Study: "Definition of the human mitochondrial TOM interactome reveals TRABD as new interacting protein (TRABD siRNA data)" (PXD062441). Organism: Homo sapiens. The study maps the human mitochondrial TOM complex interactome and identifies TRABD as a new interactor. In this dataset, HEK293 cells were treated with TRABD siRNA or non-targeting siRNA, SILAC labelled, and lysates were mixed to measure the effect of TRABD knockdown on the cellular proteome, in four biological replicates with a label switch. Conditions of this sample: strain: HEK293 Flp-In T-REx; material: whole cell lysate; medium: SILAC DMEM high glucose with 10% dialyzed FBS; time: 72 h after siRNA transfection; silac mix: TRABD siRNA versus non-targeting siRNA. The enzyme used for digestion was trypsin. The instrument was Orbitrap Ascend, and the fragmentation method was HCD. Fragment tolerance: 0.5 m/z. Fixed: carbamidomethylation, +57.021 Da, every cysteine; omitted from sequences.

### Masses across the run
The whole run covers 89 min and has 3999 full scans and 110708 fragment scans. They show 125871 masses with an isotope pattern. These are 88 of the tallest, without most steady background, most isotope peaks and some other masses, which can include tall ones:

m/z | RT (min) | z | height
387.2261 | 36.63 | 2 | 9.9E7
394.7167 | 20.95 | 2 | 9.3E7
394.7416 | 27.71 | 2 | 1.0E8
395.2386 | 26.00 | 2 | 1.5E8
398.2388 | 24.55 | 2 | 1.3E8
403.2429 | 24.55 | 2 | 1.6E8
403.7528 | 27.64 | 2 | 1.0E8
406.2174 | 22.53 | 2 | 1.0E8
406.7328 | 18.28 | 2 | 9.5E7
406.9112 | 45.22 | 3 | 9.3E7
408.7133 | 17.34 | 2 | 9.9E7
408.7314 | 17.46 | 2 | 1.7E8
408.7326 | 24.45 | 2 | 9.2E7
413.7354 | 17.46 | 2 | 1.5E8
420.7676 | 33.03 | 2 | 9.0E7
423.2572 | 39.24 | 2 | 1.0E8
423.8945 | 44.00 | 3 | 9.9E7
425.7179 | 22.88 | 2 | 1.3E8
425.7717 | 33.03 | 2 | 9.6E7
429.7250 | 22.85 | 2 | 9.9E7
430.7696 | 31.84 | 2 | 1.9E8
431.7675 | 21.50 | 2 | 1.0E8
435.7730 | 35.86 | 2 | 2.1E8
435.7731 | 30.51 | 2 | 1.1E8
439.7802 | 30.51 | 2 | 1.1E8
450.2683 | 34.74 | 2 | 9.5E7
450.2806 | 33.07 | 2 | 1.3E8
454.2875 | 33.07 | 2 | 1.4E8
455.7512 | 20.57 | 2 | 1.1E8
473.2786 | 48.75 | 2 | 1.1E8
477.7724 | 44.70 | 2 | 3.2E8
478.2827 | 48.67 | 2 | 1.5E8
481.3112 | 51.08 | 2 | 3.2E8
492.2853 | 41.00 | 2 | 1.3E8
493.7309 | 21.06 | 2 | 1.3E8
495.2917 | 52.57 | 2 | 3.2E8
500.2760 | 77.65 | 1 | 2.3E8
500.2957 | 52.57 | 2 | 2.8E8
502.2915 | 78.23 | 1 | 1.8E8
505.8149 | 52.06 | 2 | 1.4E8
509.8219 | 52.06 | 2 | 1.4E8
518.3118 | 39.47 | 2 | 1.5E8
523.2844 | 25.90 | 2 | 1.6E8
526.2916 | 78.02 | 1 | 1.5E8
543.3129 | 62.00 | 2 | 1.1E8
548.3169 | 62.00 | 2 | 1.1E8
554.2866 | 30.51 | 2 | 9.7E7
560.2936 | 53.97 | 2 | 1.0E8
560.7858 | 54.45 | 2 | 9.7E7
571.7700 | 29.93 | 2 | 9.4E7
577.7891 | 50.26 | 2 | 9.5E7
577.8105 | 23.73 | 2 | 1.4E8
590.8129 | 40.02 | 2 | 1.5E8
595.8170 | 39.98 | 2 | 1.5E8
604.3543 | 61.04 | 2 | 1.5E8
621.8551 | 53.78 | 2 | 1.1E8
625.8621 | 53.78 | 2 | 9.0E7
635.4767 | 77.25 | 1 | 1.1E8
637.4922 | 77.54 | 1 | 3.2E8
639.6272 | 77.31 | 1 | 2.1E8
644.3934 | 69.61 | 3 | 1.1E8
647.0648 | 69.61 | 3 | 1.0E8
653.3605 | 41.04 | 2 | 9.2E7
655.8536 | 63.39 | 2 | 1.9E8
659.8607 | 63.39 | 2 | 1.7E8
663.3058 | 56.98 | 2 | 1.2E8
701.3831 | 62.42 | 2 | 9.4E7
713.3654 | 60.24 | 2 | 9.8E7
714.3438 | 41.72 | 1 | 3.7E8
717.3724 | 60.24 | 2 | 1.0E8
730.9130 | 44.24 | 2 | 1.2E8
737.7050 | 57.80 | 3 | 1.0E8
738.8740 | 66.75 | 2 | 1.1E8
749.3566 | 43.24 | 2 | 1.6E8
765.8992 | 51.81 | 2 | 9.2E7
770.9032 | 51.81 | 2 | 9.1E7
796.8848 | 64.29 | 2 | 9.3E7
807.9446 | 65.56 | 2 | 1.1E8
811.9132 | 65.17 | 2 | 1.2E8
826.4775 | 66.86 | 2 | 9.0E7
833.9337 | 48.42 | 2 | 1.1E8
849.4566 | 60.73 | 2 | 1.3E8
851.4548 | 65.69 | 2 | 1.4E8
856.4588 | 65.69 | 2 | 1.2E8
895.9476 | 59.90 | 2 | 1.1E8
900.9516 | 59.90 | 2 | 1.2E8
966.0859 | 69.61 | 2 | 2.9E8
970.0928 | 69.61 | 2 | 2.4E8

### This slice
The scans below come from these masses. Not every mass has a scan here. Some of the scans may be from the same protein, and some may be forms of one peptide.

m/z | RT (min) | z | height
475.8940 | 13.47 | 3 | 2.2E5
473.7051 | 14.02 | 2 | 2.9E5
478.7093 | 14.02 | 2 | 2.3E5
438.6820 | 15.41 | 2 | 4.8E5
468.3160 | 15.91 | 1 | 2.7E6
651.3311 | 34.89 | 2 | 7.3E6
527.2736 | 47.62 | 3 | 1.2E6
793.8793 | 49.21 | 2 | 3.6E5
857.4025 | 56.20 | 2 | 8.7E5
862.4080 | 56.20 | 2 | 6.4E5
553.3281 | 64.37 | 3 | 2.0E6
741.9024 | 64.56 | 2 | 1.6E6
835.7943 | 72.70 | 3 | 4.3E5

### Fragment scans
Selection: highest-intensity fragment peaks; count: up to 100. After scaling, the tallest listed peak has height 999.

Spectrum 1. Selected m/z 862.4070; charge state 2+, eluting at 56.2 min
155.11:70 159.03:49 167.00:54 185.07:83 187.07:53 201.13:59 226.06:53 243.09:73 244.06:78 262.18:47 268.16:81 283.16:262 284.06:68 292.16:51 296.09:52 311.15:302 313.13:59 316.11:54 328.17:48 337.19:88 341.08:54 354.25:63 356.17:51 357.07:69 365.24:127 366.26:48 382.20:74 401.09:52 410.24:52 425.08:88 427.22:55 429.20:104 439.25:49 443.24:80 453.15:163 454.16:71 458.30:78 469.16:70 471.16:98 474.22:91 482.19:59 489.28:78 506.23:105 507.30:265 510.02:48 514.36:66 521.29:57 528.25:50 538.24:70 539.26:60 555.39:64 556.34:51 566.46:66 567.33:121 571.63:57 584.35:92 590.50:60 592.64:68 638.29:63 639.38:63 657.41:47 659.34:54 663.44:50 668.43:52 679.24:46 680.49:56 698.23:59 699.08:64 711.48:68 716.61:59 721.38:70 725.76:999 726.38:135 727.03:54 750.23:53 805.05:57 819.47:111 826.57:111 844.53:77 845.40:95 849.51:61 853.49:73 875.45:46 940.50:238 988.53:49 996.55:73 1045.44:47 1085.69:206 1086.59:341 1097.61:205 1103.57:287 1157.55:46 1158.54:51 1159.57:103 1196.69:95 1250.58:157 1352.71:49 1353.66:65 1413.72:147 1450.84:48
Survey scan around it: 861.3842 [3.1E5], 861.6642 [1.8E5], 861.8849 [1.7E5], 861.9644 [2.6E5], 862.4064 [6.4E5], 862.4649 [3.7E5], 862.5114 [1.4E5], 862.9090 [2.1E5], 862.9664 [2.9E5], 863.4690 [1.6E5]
Interpreted peaks: 185.07: y1, 313.13: y2, 427.22: y3, 555.39: y4, 668.43: y5, 826.57: y7, 940.50: y8, 471.16: y8 2+, 1103.57: y9, 1250.58: y10, 1413.72: y11, 311.15: b2, 474.22: b3, 410.24: y3-NH3, 538.24: y4-NH3, 1086.59: y9-NH3, 283.16: a2
Best match: YFYFYNTGLQNQR[Label:13C(6)15N(4)]
Confidence: very strong
Lower-ranked matches: none found

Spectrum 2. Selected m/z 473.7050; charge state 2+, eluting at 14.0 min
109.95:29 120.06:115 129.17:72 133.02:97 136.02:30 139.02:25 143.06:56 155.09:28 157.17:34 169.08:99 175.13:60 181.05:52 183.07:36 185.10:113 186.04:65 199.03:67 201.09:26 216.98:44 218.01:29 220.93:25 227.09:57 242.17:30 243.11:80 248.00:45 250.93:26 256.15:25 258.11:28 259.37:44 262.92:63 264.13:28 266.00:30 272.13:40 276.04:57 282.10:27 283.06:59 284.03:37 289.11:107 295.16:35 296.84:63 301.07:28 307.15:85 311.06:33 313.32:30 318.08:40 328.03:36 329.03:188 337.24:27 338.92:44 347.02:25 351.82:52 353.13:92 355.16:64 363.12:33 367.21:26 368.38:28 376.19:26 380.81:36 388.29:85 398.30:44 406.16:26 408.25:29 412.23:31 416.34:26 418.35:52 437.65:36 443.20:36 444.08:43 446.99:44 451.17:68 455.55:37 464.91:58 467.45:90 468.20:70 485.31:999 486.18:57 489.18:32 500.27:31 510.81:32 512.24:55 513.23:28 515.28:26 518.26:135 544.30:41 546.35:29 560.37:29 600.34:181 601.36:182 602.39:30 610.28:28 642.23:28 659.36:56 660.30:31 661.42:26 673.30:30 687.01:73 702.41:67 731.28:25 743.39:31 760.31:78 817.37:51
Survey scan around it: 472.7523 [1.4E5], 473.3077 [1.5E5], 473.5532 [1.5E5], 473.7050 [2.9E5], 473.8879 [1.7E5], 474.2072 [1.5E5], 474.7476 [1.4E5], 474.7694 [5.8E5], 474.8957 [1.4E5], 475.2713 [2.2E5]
Interpreted peaks: 175.13: y1, 289.11: y2, 388.29: y3, 485.31: y4, 243.11: y4 2+, 600.34: y5, 760.31: y6, 817.37: y7, 157.17: y1-H2O, 272.13: y2-NH3, 169.08: b2-H2O, 329.03: b3-H2O, 486.18: y4 iso1
Best match: EGCDPVNR
Confidence: very strong
Lower-ranked matches: none found

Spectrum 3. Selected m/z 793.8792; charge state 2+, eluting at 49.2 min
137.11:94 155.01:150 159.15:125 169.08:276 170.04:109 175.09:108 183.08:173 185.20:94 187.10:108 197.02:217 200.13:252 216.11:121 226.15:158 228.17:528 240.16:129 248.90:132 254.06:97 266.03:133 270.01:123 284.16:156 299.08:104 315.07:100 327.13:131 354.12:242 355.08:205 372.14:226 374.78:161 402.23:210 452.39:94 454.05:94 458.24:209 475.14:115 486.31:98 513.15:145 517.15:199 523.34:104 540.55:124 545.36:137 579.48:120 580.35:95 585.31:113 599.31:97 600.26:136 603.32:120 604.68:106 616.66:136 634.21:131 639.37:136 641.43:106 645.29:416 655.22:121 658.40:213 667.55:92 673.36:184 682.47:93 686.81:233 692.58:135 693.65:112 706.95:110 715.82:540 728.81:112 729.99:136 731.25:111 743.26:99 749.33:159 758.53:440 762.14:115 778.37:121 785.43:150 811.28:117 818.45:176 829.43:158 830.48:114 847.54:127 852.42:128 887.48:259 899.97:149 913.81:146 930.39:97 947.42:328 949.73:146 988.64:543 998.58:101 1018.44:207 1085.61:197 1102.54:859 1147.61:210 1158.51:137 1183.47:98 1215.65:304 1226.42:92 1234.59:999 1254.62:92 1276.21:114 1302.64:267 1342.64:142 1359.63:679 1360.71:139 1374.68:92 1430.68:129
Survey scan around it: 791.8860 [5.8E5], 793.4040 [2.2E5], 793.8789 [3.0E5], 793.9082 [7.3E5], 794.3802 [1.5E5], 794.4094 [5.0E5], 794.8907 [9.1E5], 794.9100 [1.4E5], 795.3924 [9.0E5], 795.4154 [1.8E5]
Interpreted peaks: 185.20: y1, 486.31: y4, 658.40: y6, 818.45: y7, 947.42: y8, 1018.44: y9, 1147.61: y10, 1234.59: y11, 667.55: y12 2+, 1430.68: y13, 715.82: y13 2+, 254.06: b3, 930.39: y8-NH3, 226.15: a3
Best match: GVPVSEAECTAMGLR[Label:13C(6)15N(4)]
Confidence: very strong
Lower-ranked matches: none found

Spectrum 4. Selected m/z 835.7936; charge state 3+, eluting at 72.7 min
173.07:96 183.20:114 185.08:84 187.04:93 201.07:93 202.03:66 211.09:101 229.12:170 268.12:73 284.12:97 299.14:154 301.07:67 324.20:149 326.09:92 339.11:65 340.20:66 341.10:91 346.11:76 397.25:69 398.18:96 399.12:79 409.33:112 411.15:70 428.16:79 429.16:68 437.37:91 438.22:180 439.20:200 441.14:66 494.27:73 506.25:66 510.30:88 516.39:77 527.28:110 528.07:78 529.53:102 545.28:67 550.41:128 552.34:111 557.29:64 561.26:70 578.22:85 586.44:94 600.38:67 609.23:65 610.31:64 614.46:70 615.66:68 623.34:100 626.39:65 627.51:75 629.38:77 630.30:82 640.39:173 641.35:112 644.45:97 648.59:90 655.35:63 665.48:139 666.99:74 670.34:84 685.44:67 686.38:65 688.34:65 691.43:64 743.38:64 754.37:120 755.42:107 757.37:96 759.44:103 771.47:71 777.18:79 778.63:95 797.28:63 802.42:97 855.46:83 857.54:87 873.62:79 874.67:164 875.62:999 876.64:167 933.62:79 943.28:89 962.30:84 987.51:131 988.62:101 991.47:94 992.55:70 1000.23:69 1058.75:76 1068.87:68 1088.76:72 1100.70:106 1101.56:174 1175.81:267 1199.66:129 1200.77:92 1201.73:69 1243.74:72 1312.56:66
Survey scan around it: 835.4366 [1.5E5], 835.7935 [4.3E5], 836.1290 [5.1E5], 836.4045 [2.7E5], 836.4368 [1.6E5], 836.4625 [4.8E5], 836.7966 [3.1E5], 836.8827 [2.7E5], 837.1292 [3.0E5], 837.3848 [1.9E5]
Interpreted peaks: 326.09: y3, 552.34: y5, 665.48: y6, 778.63: y7, 875.62: y8, 1088.76: y10, 1175.81: y11, 933.62: y17 2+, 229.12: b2, 527.28: b5, 640.39: b6, 771.47: b7, 987.51: b9, 857.54: y8-H2O, 211.09: b2-H2O, 324.20: b3-H2O, 510.30: b5-NH3, 623.34: b6-NH3, 754.37: b7-NH3, 600.38: b11-H2O 2+, 757.37: b14-H2O 2+, 201.07: a2, 743.38: a7, 438.22: b4-H2O or y8 2+, 439.20: y4 or b4-NH3, 855.46: b8-NH3 or b16-H2O 2+, 876.64: y8 iso1, 988.62: b9 iso1
Best match: VELNALMTDETISNVPILILGNK[Label:13C(6)15N(2)]
Confidence: very strong
Lower-ranked matches: none found

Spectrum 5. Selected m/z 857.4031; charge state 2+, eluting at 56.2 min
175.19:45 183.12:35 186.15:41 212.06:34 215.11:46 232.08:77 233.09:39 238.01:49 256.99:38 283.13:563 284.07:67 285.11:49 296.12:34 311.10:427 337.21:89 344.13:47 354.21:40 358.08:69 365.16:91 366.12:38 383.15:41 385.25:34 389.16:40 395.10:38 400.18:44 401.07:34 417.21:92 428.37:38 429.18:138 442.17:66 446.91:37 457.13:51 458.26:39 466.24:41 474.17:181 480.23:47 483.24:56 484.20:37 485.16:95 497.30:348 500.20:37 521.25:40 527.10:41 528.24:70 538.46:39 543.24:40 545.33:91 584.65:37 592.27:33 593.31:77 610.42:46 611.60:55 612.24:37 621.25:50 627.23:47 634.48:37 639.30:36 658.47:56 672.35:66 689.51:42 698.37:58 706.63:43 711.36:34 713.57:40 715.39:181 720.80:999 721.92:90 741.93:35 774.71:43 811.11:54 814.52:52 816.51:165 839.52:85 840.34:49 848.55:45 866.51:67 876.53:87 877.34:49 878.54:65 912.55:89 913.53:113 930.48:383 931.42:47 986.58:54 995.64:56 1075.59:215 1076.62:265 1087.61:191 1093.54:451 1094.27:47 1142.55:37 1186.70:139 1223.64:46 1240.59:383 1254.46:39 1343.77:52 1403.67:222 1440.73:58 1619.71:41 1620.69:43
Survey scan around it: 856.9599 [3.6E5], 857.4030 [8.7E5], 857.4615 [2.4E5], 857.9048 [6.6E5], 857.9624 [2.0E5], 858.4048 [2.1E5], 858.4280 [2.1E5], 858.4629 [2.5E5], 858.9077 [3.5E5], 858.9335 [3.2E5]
Relative to scan 1, this peptide measures about 10.01 Da lighter. Recurring here: scan 1's b2 and b3. Shifted by that mass: scan 1's y1 to 175.19, y3 to 417.21, y4 to 545.33, y5 to 658.47, y7 to 816.51.
Interpreted peaks: 175.19: y1, 417.21: y3, 545.33: y4, 658.47: y5, 715.39: y6, 816.51: y7, 930.48: y8, 1093.54: y9, 1240.59: y10, 1403.67: y11, 311.10: b2, 474.17: b3, 621.25: b4, 528.24: y4-NH3, 698.37: y6-NH3, 912.55: y8-H2O, 913.53: y8-NH3, 1075.59: y9-H2O, 1223.64: y10-NH3, 283.13: a2, 593.31: a4, 931.42: y8 iso1
Best match: YFYFYNTGLQNQR
Confidence: very strong
Lower-ranked matches: none found

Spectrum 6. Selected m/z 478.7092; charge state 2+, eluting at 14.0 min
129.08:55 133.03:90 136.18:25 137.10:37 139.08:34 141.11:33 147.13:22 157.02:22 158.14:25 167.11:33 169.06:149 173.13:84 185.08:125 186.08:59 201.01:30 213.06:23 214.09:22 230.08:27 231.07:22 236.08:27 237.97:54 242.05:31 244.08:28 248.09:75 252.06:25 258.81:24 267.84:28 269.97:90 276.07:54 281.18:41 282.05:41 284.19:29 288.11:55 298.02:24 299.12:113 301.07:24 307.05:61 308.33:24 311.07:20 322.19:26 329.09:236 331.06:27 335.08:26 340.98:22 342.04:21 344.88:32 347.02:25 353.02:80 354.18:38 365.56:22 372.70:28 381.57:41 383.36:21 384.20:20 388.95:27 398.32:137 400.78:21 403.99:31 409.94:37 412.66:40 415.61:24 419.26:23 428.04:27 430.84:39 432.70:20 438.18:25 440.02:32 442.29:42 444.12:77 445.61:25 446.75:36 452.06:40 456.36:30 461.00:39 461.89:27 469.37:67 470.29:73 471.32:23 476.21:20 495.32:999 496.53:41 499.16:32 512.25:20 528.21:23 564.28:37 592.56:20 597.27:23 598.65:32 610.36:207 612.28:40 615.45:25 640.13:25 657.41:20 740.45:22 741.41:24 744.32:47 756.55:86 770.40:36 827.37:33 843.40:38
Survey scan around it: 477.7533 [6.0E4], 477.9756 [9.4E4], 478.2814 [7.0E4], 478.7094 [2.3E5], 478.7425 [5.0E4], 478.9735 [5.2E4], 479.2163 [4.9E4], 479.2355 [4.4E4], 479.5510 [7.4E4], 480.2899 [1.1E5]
Against scan 2, this peptide measures about 10.01 Da heavier. Moved by the same mass: scan 2's y1 to 185.08, y2 to 299.12, y3 to 398.32, y4 to 495.32, y5 to 610.36.
Interpreted peaks: 185.08: y1, 299.12: y2, 398.32: y3, 495.32: y4, 610.36: y5, 770.40: y6, 827.37: y7, 169.06: b2-H2O, 329.09: b3-H2O, 444.12: b4-H2O
Best match: EGCDPVNR[Label:13C(6)15N(4)]
Confidence: very strong
Lower-ranked matches: none found

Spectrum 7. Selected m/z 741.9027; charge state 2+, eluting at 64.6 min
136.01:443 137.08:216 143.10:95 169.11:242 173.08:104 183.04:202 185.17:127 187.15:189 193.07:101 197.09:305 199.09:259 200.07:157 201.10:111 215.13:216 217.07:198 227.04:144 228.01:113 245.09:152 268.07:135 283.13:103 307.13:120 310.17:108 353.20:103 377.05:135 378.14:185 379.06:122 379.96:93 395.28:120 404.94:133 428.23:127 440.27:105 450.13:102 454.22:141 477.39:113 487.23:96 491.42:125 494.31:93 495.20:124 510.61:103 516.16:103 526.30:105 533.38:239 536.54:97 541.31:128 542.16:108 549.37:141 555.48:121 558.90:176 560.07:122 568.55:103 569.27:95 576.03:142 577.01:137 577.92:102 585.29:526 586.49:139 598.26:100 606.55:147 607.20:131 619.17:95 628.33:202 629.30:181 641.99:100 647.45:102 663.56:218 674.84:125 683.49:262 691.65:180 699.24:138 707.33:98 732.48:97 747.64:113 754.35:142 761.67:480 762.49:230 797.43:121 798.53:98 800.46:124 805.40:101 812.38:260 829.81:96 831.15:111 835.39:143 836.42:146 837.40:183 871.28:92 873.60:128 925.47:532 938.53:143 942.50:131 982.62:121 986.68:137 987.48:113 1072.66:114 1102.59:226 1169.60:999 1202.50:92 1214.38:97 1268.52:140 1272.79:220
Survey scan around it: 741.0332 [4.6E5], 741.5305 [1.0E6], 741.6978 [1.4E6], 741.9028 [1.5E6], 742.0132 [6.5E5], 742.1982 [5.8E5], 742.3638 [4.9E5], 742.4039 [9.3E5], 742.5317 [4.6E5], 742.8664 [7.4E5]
Interpreted peaks: 185.17: y1, 395.28: y3, 683.49: y5, 812.38: y6, 925.47: y7, 1072.66: y8, 1169.60: y9, 585.29: y9 2+, 215.13: b2, 800.46: b7, 197.09: b2-H2O, 187.15: a2
Best match: ITVPFLEQCPIR[Label:13C(6)15N(4)]
Confidence: very strong
Lower-ranked matches: none found

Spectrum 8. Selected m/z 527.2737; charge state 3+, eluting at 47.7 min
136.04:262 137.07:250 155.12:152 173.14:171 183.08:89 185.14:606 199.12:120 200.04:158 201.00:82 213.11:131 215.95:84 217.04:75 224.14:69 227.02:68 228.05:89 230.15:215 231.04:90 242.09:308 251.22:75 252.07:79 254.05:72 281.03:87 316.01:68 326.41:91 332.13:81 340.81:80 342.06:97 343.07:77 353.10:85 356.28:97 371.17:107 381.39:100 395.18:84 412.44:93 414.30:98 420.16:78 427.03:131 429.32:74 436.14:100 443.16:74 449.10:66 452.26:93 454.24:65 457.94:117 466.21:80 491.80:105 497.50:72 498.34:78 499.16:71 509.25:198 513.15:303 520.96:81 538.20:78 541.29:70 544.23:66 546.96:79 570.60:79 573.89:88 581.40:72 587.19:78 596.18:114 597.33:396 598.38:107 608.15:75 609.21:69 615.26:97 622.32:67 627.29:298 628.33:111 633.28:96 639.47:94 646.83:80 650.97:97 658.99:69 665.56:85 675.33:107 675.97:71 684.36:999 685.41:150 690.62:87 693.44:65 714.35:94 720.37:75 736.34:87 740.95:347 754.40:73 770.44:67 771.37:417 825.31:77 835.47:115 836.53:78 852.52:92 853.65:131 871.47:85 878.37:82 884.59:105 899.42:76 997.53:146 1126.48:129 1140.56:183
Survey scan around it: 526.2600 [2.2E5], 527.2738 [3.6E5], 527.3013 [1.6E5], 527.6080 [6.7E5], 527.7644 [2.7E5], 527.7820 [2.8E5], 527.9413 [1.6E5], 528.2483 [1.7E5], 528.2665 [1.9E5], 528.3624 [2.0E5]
Interpreted peaks: 155.12: y1, 242.09: y2, 371.17: y3, 597.33: y5, 878.37: y7, 513.15: y8 2+, 1140.56: y9, 627.29: y10 2+, 684.36: y11 2+, 740.95: y12 2+, 213.11: b2, 224.14: y2-H2O, 538.20: b5-NH3, 185.14: a2, 598.38: y5 iso1
Best match: VINIDFR[Label:13C(6)15N(4)]DPEESK[Label:13C(6)15N(2)]
Confidence: very strong
Lower-ranked matches: none found

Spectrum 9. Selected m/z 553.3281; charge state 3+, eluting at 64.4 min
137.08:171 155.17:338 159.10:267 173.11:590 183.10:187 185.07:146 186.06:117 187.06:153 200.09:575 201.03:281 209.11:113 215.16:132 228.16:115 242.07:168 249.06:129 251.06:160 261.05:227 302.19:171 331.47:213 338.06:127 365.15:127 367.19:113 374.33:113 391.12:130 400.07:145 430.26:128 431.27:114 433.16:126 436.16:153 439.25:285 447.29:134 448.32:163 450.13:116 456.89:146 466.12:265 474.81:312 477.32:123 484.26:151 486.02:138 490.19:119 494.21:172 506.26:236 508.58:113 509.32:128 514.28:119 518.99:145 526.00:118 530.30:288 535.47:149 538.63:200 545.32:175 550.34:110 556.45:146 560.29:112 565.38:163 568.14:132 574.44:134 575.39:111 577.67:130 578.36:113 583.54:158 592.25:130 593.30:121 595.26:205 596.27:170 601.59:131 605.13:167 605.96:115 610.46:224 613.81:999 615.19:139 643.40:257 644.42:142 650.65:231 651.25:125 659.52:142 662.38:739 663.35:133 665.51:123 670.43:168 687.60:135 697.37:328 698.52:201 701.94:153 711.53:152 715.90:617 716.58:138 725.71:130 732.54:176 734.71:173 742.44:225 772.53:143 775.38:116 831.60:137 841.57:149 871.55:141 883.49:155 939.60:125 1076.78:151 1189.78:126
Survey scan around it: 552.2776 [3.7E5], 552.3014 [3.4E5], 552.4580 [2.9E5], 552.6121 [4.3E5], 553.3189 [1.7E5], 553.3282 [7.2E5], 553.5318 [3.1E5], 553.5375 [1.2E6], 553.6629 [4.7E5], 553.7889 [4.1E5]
Interpreted peaks: 155.17: y1, 509.32: y5, 610.46: y6, 711.53: y7, 939.60: y9, 1189.78: y11, 659.52: y12 2+, 715.90: y13 2+, 772.53: y14 2+, 228.16: b2, 565.38: b5-NH3, 200.09: a2
Best match: NILQLHDLTTGALLK[Label:13C(6)15N(2)]
Confidence: very strong
Lower-ranked matches: none found

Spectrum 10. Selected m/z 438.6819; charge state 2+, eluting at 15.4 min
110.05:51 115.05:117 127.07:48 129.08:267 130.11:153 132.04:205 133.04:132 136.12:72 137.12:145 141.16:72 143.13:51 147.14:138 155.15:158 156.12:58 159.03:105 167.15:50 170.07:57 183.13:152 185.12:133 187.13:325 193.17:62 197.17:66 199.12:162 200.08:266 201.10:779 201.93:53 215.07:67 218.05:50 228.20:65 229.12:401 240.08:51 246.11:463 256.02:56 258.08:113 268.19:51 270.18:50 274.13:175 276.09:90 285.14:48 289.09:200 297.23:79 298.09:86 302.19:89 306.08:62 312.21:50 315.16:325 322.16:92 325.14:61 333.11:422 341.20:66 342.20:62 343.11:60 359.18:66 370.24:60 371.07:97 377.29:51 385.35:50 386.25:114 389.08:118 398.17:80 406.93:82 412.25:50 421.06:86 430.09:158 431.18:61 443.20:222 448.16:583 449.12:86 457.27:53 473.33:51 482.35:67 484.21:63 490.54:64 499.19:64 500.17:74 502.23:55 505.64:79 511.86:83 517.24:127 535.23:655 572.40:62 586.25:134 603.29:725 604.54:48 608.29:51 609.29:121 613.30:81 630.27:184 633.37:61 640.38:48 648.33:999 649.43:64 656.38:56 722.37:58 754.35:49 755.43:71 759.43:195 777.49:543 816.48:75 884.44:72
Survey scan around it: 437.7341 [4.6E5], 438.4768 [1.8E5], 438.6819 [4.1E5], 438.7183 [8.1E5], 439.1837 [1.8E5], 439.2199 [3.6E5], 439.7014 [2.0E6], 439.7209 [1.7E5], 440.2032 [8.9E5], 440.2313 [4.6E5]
Interpreted peaks: 155.15: y1, 315.16: y2, 386.25: y3, 443.20: y4, 603.29: y5, 302.19: y5 2+, 274.13: b2, 722.37: b6, 137.12: y1-H2O, 297.23: y2-H2O, 298.09: y2-NH3, 586.25: y5-NH3, 256.02: b2-H2O, 246.11: a2, 159.03: imm W
Best match: SWCGACK[Label:13C(6)15N(2)]
Confidence: very strong
Lower-ranked matches: none found

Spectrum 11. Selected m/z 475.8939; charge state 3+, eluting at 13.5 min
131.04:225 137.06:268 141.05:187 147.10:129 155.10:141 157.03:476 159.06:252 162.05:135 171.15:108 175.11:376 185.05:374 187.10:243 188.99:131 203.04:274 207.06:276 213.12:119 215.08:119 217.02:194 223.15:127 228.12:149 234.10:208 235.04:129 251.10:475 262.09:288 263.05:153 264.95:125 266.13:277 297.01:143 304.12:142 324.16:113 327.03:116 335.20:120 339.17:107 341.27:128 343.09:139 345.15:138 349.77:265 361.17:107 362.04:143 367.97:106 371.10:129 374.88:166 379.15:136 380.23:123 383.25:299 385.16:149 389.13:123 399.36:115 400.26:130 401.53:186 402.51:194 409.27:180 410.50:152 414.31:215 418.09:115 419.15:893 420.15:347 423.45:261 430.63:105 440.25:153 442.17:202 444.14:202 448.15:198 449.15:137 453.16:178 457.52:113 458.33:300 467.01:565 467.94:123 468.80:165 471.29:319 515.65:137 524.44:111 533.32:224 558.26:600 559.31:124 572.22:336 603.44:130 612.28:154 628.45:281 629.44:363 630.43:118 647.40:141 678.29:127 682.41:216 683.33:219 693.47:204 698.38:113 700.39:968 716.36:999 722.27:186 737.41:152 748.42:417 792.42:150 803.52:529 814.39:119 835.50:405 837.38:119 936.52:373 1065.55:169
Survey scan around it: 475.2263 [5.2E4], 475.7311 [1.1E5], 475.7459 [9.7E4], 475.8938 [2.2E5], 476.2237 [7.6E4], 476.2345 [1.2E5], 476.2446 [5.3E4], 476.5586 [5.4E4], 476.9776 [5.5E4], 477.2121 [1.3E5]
Interpreted peaks: 155.10: y1, 533.32: y4, 647.40: y5, 748.42: y6, 374.88: y6 2+, 835.50: y7, 936.52: y8, 468.80: y8 2+, 1065.55: y9, 612.28: y11 2+, 203.04: b2, 361.17: b4, 678.29: b7, 572.22: b11 2+, 266.13: y2-NH3, 629.44: y5-H2O, 185.05: b2-H2O, 343.09: b4-H2O, 175.11: a2, 630.43: y5-H2O iso1
Best match: SDGTETSTNLHQK[Label:13C(6)15N(2)]
Confidence: very strong
Lower-ranked matches: none found

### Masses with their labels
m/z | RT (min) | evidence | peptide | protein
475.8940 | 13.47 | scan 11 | SDGTETSTNLHQK[Label:13C(6)15N(2)] | PREP
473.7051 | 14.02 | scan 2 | EGCDPVNR | PREP
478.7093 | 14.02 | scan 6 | EGCDPVNR[Label:13C(6)15N(4)] | PREP
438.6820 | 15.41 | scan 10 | SWCGACK[Label:13C(6)15N(2)] | TXNDC12
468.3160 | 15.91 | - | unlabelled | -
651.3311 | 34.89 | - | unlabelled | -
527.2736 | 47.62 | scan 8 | VINIDFR[Label:13C(6)15N(4)]DPEESK[Label:13C(6)15N(2)] | PREP
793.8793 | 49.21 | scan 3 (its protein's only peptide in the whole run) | GVPVSEAECTAMGLR[Label:13C(6)15N(4)] | MTARC2 (or a close relative) (rests on one peptide)
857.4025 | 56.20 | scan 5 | YFYFYNTGLQNQR | PREP
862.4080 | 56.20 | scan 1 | YFYFYNTGLQNQR[Label:13C(6)15N(4)] | PREP
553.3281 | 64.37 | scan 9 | NILQLHDLTTGALLK[Label:13C(6)15N(2)] | PREP
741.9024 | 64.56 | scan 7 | ITVPFLEQCPIR[Label:13C(6)15N(4)] | PREP
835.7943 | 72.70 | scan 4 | VELNALMTDETISNVPILILGNK[Label:13C(6)15N(2)] | SAR1A

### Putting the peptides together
- Scans 1, 2, 5, 6, 7, 8, 9 and 11: 6 peptides of Prolyl endopeptidase (PREP, P48147). These scans cover residues 49-60, 86-98, 197-209, 253-260, 313-325 and 359-373 of its 710 residues.